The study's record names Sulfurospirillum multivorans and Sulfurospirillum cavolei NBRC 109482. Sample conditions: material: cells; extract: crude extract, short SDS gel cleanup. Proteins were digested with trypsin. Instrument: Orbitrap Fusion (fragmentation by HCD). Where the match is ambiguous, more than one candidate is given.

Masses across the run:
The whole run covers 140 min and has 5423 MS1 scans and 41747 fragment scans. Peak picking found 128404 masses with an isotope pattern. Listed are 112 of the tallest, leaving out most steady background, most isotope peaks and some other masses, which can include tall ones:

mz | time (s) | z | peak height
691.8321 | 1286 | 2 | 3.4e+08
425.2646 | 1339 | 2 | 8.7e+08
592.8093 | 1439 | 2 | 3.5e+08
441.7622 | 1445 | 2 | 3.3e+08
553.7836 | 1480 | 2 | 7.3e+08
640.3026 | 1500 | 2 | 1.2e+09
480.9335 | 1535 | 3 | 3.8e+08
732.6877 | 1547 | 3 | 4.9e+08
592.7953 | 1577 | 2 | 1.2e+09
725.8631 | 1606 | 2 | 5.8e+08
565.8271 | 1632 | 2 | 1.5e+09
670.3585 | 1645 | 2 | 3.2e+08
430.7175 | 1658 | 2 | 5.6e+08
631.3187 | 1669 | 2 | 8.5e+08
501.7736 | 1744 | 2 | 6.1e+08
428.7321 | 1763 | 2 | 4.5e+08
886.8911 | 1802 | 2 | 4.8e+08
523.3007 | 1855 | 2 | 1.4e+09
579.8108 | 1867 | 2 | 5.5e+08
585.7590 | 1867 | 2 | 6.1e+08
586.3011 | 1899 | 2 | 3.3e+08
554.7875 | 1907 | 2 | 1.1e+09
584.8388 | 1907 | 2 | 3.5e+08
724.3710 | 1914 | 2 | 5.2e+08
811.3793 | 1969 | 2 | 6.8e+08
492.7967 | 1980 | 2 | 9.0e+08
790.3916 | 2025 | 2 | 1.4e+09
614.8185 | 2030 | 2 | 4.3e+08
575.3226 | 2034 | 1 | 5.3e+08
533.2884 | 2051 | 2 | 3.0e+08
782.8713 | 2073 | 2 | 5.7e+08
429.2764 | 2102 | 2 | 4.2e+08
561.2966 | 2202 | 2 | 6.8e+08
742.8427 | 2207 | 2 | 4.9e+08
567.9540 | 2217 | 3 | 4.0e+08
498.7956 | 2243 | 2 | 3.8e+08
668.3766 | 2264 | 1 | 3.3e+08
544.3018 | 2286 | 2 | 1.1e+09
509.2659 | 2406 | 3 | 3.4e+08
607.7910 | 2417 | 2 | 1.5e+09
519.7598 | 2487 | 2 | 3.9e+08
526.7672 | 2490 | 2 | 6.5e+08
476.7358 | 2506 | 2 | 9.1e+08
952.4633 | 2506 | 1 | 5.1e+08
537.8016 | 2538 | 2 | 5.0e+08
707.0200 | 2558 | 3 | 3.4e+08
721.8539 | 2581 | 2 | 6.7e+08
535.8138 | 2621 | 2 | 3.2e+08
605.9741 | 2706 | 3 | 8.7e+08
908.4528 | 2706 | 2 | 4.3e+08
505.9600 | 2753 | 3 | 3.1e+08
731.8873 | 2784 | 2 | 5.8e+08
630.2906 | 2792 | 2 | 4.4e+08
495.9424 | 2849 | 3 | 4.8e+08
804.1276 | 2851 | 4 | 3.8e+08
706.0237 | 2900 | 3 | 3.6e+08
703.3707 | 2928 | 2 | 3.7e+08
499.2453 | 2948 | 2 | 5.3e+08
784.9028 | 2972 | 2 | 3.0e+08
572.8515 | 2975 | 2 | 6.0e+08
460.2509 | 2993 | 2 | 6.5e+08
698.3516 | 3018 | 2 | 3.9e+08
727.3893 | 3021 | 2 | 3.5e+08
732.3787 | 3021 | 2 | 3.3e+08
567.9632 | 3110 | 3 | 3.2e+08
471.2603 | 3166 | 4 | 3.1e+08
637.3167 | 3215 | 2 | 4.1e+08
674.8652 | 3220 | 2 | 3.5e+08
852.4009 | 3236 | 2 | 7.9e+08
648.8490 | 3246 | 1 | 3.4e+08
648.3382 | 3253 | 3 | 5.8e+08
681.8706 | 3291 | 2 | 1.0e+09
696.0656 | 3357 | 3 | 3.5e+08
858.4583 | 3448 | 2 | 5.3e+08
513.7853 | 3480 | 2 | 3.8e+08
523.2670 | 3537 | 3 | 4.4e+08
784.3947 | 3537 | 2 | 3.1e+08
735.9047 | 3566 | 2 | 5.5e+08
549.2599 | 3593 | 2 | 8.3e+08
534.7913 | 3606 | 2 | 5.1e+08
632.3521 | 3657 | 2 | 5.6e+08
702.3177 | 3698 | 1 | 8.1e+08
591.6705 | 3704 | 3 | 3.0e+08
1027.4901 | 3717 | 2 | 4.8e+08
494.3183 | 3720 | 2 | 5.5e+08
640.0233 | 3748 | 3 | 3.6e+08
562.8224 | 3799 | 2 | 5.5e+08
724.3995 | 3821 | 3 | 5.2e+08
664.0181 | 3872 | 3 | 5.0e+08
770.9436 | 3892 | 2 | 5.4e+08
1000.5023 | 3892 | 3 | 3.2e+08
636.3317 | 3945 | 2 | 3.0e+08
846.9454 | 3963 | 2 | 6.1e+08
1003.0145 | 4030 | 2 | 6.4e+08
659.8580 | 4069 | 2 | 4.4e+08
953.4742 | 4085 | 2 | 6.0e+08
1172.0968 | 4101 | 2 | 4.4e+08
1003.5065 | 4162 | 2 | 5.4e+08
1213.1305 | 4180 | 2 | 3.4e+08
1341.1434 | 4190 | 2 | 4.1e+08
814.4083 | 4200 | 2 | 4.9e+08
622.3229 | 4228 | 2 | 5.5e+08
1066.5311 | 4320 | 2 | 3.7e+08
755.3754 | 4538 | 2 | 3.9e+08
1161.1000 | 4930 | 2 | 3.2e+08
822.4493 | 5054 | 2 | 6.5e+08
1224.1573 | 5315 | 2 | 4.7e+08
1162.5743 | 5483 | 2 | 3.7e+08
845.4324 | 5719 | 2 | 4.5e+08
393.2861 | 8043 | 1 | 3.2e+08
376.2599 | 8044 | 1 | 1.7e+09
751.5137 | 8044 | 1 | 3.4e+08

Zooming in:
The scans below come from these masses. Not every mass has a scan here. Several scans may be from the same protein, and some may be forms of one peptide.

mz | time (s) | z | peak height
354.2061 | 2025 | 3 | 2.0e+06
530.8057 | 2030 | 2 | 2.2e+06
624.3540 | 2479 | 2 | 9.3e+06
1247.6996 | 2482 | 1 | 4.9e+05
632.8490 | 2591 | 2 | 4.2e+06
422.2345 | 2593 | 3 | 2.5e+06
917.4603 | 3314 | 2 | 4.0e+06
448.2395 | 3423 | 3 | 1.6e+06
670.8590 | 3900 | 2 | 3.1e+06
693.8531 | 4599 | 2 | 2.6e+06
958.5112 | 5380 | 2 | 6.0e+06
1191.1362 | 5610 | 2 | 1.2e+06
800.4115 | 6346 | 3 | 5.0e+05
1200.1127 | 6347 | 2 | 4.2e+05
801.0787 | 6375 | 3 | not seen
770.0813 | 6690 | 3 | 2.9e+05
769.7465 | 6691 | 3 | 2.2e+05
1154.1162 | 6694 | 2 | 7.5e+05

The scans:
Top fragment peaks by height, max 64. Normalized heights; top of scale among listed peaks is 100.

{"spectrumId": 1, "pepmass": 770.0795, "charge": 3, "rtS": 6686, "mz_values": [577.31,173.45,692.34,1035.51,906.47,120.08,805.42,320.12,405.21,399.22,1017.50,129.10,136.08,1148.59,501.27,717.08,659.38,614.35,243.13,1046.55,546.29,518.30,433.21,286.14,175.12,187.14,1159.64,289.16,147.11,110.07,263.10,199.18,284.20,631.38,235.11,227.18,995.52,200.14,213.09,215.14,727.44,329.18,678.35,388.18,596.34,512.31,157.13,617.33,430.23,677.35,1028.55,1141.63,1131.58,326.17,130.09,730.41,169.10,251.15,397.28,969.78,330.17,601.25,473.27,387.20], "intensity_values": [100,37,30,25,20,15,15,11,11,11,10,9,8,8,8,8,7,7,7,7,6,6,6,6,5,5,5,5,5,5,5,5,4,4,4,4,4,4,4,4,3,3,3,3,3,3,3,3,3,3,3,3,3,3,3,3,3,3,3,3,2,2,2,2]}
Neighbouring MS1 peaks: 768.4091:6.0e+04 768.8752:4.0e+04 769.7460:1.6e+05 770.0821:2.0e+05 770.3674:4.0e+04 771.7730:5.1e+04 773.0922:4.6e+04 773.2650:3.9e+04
Peptide: FDGLLIATTNLLETIDPAFSR with an M+1 precursor
Match probability: 99%
Matched peaks:
- 120.08: Imm-F
- 169.10: internal PA
- 175.12: y1
- 187.14: internal TI-CO
- 199.18: internal LL-CO
- 213.09: internal DP
- 215.14: internal TI
- 227.18: internal LL
- 235.11: a2
- 243.13: internal LE
- 263.10: b2
- 284.20: internal GLL
- 286.14: internal DGL
- 289.16: y5 2+
- 320.12: b3
- 326.17: internal IDP
- 329.18: internal TNL
- 330.17: internal TID
- 388.18: internal ATTN
- 397.28: internal GLLI
- 399.22: internal DGLL
- 405.21: a4
- 430.23: internal TTNL
- 433.21: b4
- 518.30: a5
- 546.29: b5
- 577.31: y5
- 631.38: a6
- 659.38: b6
- 692.34: y6
- 730.41: b7
- 805.42: y7
- 906.47: y8
- 1017.50: y9-H2O
- 1028.55: b10-H2O
- 1035.51: y9
- 1046.55: b10
- 1141.63: b11-H2O
- 1148.59: y10
- 1159.64: b11

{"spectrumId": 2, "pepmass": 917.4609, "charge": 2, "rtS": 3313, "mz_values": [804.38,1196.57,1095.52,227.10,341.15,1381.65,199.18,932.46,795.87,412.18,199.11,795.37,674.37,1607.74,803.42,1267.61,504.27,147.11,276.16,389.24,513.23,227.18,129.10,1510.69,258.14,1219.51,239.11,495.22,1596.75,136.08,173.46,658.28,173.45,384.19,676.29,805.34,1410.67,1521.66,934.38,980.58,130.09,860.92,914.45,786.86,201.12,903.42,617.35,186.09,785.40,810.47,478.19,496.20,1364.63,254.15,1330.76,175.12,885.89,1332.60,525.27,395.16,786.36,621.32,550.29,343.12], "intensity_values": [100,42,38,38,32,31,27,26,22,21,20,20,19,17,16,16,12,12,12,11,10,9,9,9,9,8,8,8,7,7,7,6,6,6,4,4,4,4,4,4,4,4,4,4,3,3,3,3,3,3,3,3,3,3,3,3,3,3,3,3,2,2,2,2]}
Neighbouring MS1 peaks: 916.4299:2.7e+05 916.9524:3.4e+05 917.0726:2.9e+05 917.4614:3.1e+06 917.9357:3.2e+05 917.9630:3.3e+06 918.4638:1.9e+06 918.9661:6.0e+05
Peptide: LLPENATYEEGLDIEK
Match probability: 99%
Matched peaks:
- 129.10: y1-H2O
- 130.09: y1-NH3
- 136.08: Imm-Y
- 147.11: y1
- 186.09: internal NA
- 199.11: internal PE-CO
- 199.18: a2
- 227.10: internal PE
- 227.18: b2
- 258.14: y2-H2O
- 276.16: y2
- 341.15: internal PEN
- 389.24: y3
- 412.18: internal PENA
- 504.27: y4
- 513.23: internal PENAT
- 550.29: b5-NH3
- 617.35: y5
- 621.32: b6-NH3
- 674.37: y6
- 676.29: internal PENATY
- 785.40: y7-H2O
- 795.37: y14-H2O 2+
- 795.87: y14-NH3 2+
- 803.42: y7
- 804.38: y14 2+
- 860.92: y15 2+
- 914.45: y8-H2O
- 932.46: y8
- 1095.52: y9
- 1196.57: y10
- 1267.61: y11
- 1364.63: y12-NH3
- 1381.65: y12
- 1510.69: y13
- 1607.74: y14

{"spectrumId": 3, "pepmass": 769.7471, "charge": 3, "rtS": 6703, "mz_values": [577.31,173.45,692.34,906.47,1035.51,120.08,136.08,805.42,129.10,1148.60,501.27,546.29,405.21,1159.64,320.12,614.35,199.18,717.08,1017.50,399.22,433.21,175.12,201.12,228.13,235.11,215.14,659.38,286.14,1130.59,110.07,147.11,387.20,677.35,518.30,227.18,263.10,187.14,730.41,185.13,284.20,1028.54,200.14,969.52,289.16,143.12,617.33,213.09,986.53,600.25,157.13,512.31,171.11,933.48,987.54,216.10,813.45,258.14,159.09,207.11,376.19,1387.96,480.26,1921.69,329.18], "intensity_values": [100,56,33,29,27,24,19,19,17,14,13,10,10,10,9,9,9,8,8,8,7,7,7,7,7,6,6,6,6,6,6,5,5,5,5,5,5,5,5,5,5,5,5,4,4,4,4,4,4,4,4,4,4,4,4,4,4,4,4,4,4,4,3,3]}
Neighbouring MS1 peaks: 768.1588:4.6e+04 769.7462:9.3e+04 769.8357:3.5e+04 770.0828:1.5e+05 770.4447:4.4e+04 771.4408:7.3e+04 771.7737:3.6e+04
Peptide: FDGLLIATTNLLETIDPAFSR
Match probability: 99%
Matched peaks:
- 120.08: Imm-F
- 143.12: internal GL-CO
- 157.13: internal IA-CO
- 171.11: internal GL
- 175.12: y1
- 185.13: internal IA
- 187.14: internal TI-CO
- 199.18: internal LL-CO
- 200.14: internal NL-CO
- 213.09: internal DP
- 215.14: internal TI
- 216.10: internal TN
- 227.18: internal LL
- 228.13: internal NL
- 235.11: a2
- 263.10: b2
- 284.20: internal GLL
- 286.14: internal DGL
- 289.16: y5 2+
- 320.12: b3
- 329.18: internal TNL
- 399.22: internal DGLL
- 405.21: a4
- 433.21: b4
- 480.26: y4
- 518.30: a5
- 546.29: b5
- 577.31: y5
- 659.38: b6
- 692.34: y6
- 730.41: b7
- 805.42: y7
- 813.45: b8-H2O
- 906.47: y8
- 1017.50: y9-H2O
- 1028.54: b10-H2O
- 1035.51: y9
- 1130.59: y10-H2O
- 1148.60: y10
- 1159.64: b11

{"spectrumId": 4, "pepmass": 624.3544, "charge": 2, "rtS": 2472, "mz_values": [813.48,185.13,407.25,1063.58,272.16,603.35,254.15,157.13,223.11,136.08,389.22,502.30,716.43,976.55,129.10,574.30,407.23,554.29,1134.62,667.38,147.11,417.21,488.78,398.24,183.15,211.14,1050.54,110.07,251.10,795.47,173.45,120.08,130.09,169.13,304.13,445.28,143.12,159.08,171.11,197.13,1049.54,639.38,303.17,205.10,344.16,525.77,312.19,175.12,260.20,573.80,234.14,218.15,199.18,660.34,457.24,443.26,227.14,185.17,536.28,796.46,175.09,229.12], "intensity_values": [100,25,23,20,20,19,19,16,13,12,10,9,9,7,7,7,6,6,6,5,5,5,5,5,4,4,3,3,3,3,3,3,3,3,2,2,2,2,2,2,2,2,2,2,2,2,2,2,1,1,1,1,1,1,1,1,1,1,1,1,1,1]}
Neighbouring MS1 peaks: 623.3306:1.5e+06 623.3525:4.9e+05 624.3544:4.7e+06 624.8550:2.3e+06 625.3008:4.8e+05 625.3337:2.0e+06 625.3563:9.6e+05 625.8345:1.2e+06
Peptide: LASYPLTGGQIK
Match probability: 99%
Matched peaks:
- 129.10: y1-H2O
- 130.09: y1-NH3
- 136.08: Imm-Y
- 147.11: y1
- 157.13: a2
- 159.08: internal AS
- 183.15: internal PL-CO
- 185.13: b2
- 211.14: internal PL
- 223.11: internal SY-CO
- 251.10: internal SY
- 254.15: b3-H2O
- 260.20: y2
- 272.16: b3
- 312.19: internal PLT
- 344.16: internal TGGQ
- 398.24: y8-H2O 2+
- 407.25: y8 2+
- 417.21: b4-H2O
- 445.28: y4
- 488.78: y9 2+
- 502.30: y5
- 554.29: internal PLTGGQ
- 603.35: y6
- 716.43: y7
- 795.47: y8-H2O
- 796.46: y8-NH3
- 813.48: y8
- 976.55: y9
- 1063.58: y10
- 1134.62: y11

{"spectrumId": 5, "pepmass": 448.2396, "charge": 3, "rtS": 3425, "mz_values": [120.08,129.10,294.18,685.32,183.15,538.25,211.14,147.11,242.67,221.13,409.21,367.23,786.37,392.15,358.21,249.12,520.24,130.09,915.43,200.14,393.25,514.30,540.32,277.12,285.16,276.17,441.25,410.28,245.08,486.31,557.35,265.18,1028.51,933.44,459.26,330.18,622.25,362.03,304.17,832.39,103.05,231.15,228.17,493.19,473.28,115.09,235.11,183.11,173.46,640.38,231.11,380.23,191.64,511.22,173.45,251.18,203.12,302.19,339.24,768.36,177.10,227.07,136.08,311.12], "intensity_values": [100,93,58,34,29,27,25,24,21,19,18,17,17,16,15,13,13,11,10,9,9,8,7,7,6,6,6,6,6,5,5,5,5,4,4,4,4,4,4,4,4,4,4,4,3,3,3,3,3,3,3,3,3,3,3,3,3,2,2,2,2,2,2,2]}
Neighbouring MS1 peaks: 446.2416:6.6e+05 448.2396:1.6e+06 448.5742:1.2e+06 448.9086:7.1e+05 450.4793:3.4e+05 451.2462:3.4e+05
Peptide: AKPLFTFEDFK
Match probability: 99%
Matched peaks:
- 120.08: Imm-F
- 129.10: y1-H2O
- 130.09: y1-NH3
- 147.11: y1
- 183.11: b2-NH3
- 183.15: internal PL-CO
- 200.14: b2
- 211.14: internal PL
- 221.13: internal FT-CO
- 227.07: internal ED-H2O
- 231.11: internal FT-H2O
- 245.08: internal ED
- 249.12: internal FT
- 276.17: y2-H2O
- 277.12: internal FE
- 294.18: y2
- 339.24: internal KPL
- 358.21: internal PLF
- 392.15: internal FED
- 393.25: b4-NH3
- 409.21: y3
- 410.28: b4
- 459.26: internal PLFT
- 486.31: internal KPLF
- 493.19: internal TFED
- 520.24: y4-H2O
- 538.25: y4
- 540.32: b5-NH3
- 557.35: b5
- 640.38: b6-H2O
- 685.32: y5
- 768.36: y6-H2O
- 786.37: y6
- 915.43: y7-H2O
- 933.44: y7
- 1028.51: y8-H2O

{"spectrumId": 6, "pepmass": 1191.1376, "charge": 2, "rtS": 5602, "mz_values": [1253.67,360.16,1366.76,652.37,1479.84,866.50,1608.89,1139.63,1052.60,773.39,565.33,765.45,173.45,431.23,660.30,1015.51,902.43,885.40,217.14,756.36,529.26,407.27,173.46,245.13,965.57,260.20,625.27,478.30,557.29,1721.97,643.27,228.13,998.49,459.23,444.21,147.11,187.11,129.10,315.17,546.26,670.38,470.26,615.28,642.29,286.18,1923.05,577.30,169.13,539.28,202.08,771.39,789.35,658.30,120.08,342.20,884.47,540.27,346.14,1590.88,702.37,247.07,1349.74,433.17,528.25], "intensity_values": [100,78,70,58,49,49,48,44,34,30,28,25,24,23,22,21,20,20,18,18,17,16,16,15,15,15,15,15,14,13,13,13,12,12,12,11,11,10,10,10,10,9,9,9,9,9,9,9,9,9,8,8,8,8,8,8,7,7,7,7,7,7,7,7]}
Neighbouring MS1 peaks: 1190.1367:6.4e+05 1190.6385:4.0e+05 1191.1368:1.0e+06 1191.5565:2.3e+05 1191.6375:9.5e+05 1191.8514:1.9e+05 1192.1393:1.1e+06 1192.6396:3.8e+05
Peptide: IMDVSNLELLNSSVTLSSAFLK
Match probability: 99%
Matched peaks:
- 120.08: Imm-F
- 129.10: y1-H2O
- 147.11: y1
- 187.11: internal VS
- 202.08: internal SN
- 217.14: a2
- 228.13: internal NL
- 245.13: b2
- 247.07: internal MD
- 260.20: y2
- 315.17: internal SNL
- 346.14: internal MDV
- 360.16: b3
- 407.27: y3
- 431.23: a4
- 433.17: internal MDVS
- 444.21: internal SNLE
- 459.23: b4
- 470.26: internal NLEL
- 478.30: y4
- 528.25: b5-H2O
- 546.26: b5
- 565.33: y5
- 642.29: b6-H2O
- 643.27: b6-NH3
- 652.37: y6
- 660.30: b6
- 756.36: b7-NH3
- 765.45: y7
- 773.39: b7
- 866.50: y8
- 885.40: b8-NH3
- 902.43: b8
- 965.57: y9
- 998.49: b9-NH3
- 1015.51: b9
- 1052.60: y10
- 1139.63: y11
- 1253.67: y12
- 1349.74: y13-NH3
- 1366.76: y13
- 1479.84: y14
- 1590.88: y15-H2O
- 1608.89: y15
- 1721.97: y16
- 1923.05: y18

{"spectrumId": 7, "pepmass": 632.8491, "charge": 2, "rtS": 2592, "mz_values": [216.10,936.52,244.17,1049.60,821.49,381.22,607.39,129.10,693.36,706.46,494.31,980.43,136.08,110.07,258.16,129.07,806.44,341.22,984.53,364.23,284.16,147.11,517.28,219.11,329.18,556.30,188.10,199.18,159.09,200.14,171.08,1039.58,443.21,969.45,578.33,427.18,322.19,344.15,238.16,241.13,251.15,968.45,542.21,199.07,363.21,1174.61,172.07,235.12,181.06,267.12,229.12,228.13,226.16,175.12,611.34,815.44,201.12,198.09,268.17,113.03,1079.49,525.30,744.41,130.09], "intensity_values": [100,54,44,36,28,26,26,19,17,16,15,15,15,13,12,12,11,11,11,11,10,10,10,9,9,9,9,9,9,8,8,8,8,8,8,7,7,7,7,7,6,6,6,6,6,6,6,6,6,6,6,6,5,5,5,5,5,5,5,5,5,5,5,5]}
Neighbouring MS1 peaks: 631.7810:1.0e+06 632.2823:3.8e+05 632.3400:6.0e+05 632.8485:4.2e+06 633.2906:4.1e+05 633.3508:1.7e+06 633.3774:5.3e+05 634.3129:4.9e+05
Peptide: TNLDDVILHPK
Match probability: 99%
Matched peaks:
- 110.07: Imm-H
- 129.10: y1-H2O
- 130.09: y1-NH3
- 147.11: y1
- 188.10: a2
- 198.09: b2-H2O
- 199.07: b2-NH3
- 200.14: internal NL-CO
- 201.12: internal LD-CO
- 216.10: b2
- 226.16: y2-H2O
- 228.13: internal NL
- 229.12: internal LD
- 235.12: internal HP
- 244.17: y2
- 251.15: internal LH
- 329.18: b3
- 344.15: internal LDD
- 363.21: y3-H2O
- 364.23: internal ILH
- 381.22: y3
- 427.18: b4-NH3
- 443.21: internal LDDV
- 494.31: y4
- 525.30: y9 2+
- 542.21: b5-NH3
- 607.39: y5
- 706.46: y6
- 821.49: y7
- 936.52: y8
- 1049.60: y9

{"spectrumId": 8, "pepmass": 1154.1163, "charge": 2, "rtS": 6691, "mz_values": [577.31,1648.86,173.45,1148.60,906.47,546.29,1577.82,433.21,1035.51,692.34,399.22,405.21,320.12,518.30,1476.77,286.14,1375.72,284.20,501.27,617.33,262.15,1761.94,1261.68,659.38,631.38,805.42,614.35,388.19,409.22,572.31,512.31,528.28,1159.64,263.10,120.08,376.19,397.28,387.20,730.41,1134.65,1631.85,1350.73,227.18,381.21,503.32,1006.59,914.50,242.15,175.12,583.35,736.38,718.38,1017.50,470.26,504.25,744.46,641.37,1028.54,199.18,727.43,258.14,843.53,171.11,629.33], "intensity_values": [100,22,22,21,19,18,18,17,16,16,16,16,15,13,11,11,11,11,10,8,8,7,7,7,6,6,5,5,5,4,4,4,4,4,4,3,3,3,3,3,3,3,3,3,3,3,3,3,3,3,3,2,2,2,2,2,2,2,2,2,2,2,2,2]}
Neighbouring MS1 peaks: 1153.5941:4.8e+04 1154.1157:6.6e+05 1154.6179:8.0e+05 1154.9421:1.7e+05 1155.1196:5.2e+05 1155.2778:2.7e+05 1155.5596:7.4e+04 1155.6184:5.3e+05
Same neutral mass as scan 3, in a different charge state and at about the same time. Recurring here: that scan's b11, y1, y5, y6, y7, y8, y9 and y10.
Peptide: FDGLLIATTNLLETIDPAFSR
Match probability: 99%
Matched peaks:
- 120.08: Imm-F
- 171.11: internal GL
- 175.12: y1
- 199.18: internal LL-CO
- 227.18: internal LL
- 262.15: y2
- 263.10: b2
- 284.20: internal GLL
- 286.14: internal DGL
- 320.12: b3
- 397.28: internal GLLI
- 399.22: internal DGLL
- 405.21: a4
- 409.22: y3
- 433.21: b4
- 518.30: a5
- 528.28: b5-H2O
- 546.29: b5
- 577.31: y5
- 631.38: a6
- 641.37: b6-H2O
- 659.38: b6
- 692.34: y6
- 730.41: b7
- 805.42: y7
- 906.47: y8
- 914.50: b9-H2O
- 1017.50: y9-H2O
- 1028.54: b10-H2O
- 1035.51: y9
- 1148.60: y10
- 1159.64: b11
- 1261.68: y11
- 1375.72: y12
- 1476.77: y13
- 1577.82: y14
- 1648.86: y15
- 1761.94: y16
Looks chimeric with: LQEVTGRPFVTAGDLVEATQDTGAYVQISGVLK/3 at m/z 1154.94, with b2 242.15, b4 470.26, y5 503.32, y7 744.46, y8 843.53, y9 1006.59, y11 1134.65, y13 1350.73

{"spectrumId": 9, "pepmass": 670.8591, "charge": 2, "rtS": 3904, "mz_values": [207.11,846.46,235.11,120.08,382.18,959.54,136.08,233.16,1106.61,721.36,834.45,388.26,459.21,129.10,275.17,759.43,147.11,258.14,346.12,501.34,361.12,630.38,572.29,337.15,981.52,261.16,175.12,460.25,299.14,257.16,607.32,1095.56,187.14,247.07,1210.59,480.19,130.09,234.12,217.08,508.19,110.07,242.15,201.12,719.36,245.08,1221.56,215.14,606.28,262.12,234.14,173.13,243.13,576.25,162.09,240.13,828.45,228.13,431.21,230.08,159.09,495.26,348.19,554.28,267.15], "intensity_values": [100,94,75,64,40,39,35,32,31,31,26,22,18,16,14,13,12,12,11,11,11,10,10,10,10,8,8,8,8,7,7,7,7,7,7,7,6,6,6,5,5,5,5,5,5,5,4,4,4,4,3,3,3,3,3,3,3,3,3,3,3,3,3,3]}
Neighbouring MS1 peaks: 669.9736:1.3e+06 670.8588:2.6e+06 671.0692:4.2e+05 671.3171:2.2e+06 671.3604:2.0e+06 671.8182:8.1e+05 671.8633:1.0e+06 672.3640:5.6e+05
Peptide: SFFISEEILQK
Match probability: 99%
Matched peaks:
- 120.08: Imm-F
- 129.10: y1-H2O
- 130.09: y1-NH3
- 147.11: y1
- 173.13: internal IS-CO
- 201.12: internal IS
- 207.11: a2
- 215.14: internal EI-CO
- 217.08: internal SE
- 233.16: internal FI-CO
- 235.11: b2
- 242.15: internal LQ
- 243.13: internal EI
- 257.16: y2-H2O
- 258.14: y2-NH3
- 261.16: internal FI
- 275.17: y2
- 346.12: internal SEE
- 348.19: internal FIS
- 382.18: b3
- 388.26: y3
- 459.21: internal ISEE
- 495.26: b4
- 501.34: y4
- 630.38: y5
- 759.43: y6
- 828.45: y7-H2O
- 846.46: y7
- 959.54: y8
- 1106.61: y9

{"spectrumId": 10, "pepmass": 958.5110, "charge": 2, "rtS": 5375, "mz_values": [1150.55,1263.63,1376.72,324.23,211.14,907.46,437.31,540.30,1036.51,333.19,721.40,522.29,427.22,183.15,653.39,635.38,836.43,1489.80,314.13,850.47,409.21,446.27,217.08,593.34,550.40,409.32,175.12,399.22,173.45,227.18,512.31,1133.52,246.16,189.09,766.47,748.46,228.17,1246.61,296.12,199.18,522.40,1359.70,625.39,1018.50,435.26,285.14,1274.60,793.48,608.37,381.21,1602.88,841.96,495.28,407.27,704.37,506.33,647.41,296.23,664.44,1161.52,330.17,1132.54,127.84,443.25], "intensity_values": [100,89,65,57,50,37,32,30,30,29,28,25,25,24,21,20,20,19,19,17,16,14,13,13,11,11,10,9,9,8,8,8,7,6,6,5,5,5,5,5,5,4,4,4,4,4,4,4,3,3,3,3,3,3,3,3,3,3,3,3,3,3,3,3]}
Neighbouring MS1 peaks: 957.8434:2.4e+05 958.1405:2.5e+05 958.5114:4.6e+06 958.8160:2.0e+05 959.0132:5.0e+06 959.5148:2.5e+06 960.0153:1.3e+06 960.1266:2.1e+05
Peptide: SEPLLLLNEADQFLSAR
Match probability: 99%
Matched peaks:
- 175.12: y1
- 183.15: internal PL-CO
- 189.09: a2
- 199.18: internal LL-CO
- 211.14: internal PL
- 217.08: b2
- 227.18: internal LL
- 246.16: y2
- 296.12: b3-H2O
- 314.13: b3
- 324.23: internal PLL
- 333.19: y3
- 399.22: a4
- 409.21: b4-H2O
- 427.22: b4
- 437.31: internal PLLL
- 446.27: y4
- 512.31: a5
- 522.29: b5-H2O
- 540.30: b5
- 550.40: internal PLLLL
- 593.34: y5
- 625.39: a6
- 635.38: b6-H2O
- 653.39: b6
- 664.44: internal PLLLLN
- 704.37: y6-NH3
- 721.40: y6
- 748.46: b7-H2O
- 766.47: b7
- 836.43: y7
- 841.96: y15-NH3 2+
- 850.47: y15 2+
- 907.46: y8
- 1018.50: y9-H2O
- 1036.51: y9
- 1132.54: y10-H2O
- 1133.52: y10-NH3
- 1150.55: y10
- 1246.61: y11-NH3
- 1263.63: y11
- 1359.70: y12-NH3
- 1376.72: y12
- 1489.80: y13
- 1602.88: y14

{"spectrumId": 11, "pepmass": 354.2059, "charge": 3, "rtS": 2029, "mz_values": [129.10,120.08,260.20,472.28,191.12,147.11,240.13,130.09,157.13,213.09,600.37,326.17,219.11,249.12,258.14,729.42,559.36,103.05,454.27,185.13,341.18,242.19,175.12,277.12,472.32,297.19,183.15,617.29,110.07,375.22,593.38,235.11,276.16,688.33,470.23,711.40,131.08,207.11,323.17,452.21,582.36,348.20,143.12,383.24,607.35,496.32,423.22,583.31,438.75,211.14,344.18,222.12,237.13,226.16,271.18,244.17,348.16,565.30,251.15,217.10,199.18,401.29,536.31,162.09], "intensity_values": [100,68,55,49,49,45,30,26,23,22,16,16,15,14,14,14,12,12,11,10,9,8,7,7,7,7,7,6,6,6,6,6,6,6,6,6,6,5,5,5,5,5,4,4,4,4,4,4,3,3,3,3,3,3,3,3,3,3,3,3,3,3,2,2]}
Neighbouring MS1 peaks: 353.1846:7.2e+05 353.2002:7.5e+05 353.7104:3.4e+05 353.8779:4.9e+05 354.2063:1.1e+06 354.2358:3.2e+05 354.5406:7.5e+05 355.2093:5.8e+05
Peptide: IAFEKPDLK
Match probability: 99%
Matched peaks:
- 120.08: Imm-F
- 129.10: y1-H2O
- 130.09: y1-NH3
- 147.11: y1
- 157.13: a2
- 185.13: b2
- 191.12: internal AF-CO
- 213.09: internal PD
- 219.11: internal AF
- 226.16: internal KP
- 240.13: internal EK-H2O
- 242.19: y2-H2O
- 249.12: internal FE-CO
- 258.14: internal EK
- 260.20: y2
- 277.12: internal FE
- 326.17: internal PDL
- 341.18: internal KPD
- 348.16: internal AFE
- 348.20: parent-H2O 3+
- 375.22: y3
- 438.75: y7 2+
- 454.27: y4-H2O
- 470.23: internal EKPD
- 472.28: y4
- 582.36: y5-H2O
- 600.37: y5
- 711.40: y6-H2O
- 729.42: y6

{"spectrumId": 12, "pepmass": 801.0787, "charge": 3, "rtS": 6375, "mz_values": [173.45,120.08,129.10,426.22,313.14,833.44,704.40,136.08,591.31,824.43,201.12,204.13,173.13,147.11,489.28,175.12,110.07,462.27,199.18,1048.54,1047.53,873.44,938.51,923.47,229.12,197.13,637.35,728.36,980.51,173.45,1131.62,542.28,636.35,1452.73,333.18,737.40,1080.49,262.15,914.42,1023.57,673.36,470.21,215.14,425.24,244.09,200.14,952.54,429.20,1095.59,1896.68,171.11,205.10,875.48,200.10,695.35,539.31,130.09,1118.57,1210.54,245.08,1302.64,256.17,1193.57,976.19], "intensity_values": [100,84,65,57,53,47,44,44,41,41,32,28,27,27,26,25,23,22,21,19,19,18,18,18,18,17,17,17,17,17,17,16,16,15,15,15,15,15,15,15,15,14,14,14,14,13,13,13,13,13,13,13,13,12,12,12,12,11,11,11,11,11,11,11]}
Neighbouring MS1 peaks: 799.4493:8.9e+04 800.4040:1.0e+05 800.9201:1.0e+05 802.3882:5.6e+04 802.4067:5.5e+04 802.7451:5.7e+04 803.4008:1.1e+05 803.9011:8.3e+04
Peptide: LIENLIIDYDEMLSTFGGVTR with an M+2 precursor
Match probability: 80%
Matched peaks:
- 120.08: Imm-F
- 136.08: Imm-Y
- 175.12: y1
- 199.18: a2
- 489.28: y5
- 636.35: y6
- 637.35: y6 M+1
- 737.40: y7
- 824.43: y8

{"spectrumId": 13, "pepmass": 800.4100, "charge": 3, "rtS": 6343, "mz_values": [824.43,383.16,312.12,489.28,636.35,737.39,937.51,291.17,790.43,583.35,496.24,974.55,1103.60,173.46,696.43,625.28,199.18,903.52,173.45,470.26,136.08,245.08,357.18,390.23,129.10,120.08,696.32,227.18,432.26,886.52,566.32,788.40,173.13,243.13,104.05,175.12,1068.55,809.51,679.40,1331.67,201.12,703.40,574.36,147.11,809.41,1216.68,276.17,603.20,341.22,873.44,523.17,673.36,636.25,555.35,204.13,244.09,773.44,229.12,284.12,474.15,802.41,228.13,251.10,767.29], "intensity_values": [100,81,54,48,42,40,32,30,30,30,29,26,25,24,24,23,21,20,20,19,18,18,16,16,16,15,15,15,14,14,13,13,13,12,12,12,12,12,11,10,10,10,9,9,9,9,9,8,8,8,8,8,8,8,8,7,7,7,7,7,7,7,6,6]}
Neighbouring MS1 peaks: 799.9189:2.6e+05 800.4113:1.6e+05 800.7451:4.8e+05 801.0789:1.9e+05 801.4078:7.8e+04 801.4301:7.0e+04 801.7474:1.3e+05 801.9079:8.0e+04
Peptide: LIENLIIDYDEMLSTFGGVTR
Match probability: 99%
Matched peaks:
- 104.05: Imm-M
- 120.08: Imm-F
- 136.08: Imm-Y
- 173.13: internal LS-CO
- 175.12: y1
- 199.18: a2
- 201.12: internal LS
- 227.18: b2
- 228.13: internal NL
- 229.12: internal ID
- 243.13: internal IE
- 244.09: internal EN
- 245.08: internal DE
- 276.17: y2
- 341.22: internal NLI
- 357.18: internal IEN
- 432.26: y4
- 470.26: b4
- 489.28: y5
- 523.17: internal DYDE
- 555.35: a5
- 566.32: b5-NH3
- 583.35: b5
- 636.35: y6
- 679.40: b6-NH3
- 696.43: b6
- 737.39: y7
- 809.51: b7
- 824.43: y8
- 937.51: y9
- 1068.55: y10
- 1331.67: b11

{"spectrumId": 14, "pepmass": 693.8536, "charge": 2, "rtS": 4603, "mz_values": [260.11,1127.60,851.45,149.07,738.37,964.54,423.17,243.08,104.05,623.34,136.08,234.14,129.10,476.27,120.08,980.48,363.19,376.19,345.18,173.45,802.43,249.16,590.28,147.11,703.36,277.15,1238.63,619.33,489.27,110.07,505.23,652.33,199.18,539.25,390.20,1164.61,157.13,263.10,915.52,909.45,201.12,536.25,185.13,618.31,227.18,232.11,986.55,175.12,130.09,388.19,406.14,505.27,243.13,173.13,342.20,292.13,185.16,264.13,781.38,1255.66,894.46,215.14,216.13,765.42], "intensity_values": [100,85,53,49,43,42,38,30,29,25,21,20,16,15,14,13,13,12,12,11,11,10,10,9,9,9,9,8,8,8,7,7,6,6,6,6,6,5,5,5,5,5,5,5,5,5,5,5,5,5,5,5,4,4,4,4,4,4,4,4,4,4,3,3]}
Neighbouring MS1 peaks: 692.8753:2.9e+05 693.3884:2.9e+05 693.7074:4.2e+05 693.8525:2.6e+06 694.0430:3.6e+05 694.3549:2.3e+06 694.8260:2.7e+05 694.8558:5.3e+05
Peptide: MQYLIDFLESK
Match probability: 99%
Matched peaks:
- 104.05: Imm-M
- 120.08: Imm-F
- 129.10: y1-H2O
- 130.09: y1-NH3
- 136.08: Imm-Y
- 147.11: y1
- 199.18: internal LI-CO
- 215.14: internal LE-CO
- 216.13: y2-H2O
- 227.18: internal LI
- 232.11: a2
- 234.14: y2
- 243.08: b2-NH3
- 243.13: internal LE
- 249.16: internal YL-CO
- 260.11: b2
- 263.10: internal DF
- 264.13: internal QY-CO
- 277.15: internal YL
- 292.13: internal QY
- 342.20: internal LID
- 345.18: y3-H2O
- 363.19: y3
- 376.19: internal IDF
- 390.20: internal FLE
- 406.14: b3-NH3
- 423.17: b3
- 476.27: y4
- 489.27: internal LIDF
- 505.23: internal DFLE
- 505.27: internal YLID
- 536.25: b4
- 619.33: y10-H2O 2+
- 623.34: y5
- 738.37: y6
- 851.45: y7
- 964.54: y8
- 1127.60: y9
- 1238.63: y10-NH3
- 1255.66: y10

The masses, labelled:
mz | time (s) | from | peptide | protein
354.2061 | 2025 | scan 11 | IAFEKPDLK | AAA family ATPASE (A0AA86AJ31)
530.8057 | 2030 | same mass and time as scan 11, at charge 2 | IAFEKPDLK | AAA family ATPASE (A0AA86AJ31)
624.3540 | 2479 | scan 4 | LASYPLTGGQIK | AAA family ATPASE (A0AA86AJ31)
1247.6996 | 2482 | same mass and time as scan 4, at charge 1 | LASYPLTGGQIK | AAA family ATPASE (A0AA86AJ31)
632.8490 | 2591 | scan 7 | TNLDDVILHPK | AAA family ATPASE (A0AA86AJ31)
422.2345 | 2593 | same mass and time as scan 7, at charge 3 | TNLDDVILHPK | AAA family ATPASE (A0AA86AJ31)
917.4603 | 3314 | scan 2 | LLPENATYEEGLDIEK | AAA family ATPASE (A0AA86AJ31)
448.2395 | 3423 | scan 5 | AKPLFTFEDFK | AAA family ATPASE (A0AA86AJ31)
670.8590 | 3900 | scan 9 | SFFISEEILQK | AAA family ATPASE (A0AA86AJ31)
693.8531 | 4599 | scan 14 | MQYLIDFLESK | AAA family ATPASE (A0AA86AJ31)
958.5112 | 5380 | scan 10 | SEPLLLLNEADQFLSAR | AAA family ATPASE (A0AA86AJ31)
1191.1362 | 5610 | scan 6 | IMDVSNLELLNSSVTLSSAFLK | AAA family ATPASE (A0AA86AJ31)
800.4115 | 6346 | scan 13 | LIENLIIDYDEMLSTFGGVTR | AAA family ATPASE (A0AA86AJ31)
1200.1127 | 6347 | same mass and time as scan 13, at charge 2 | LIENLIIDYDEMLSTFGGVTR | AAA family ATPASE (A0AA86AJ31)
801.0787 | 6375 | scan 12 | LIENLIIDYDEMLSTFGGVTR with an M+2 precursor (uncertain) | AAA family ATPASE (A0AA86AJ31), if the peptide is right
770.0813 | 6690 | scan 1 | FDGLLIATTNLLETIDPAFSR with an M+1 precursor | AAA family ATPASE (A0AA86AJ31)
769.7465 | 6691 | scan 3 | FDGLLIATTNLLETIDPAFSR | AAA family ATPASE (A0AA86AJ31)
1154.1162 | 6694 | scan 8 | FDGLLIATTNLLETIDPAFSR | AAA family ATPASE (A0AA86AJ31)

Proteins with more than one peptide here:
- Scans 1, 2, 3, 4, 5, 6, 7, 8, 9, 10, 11, 13 and 14: 11 peptides of AAA family ATPASE (SMUL_0194, A0AA86AJ31). These scans cover residues 1-11, 89-110, 250-281, 313-323, 420-436, 462-482, 488-496, 505-532 and 546-556 of its 577 residues. Scan 12 may belong here too.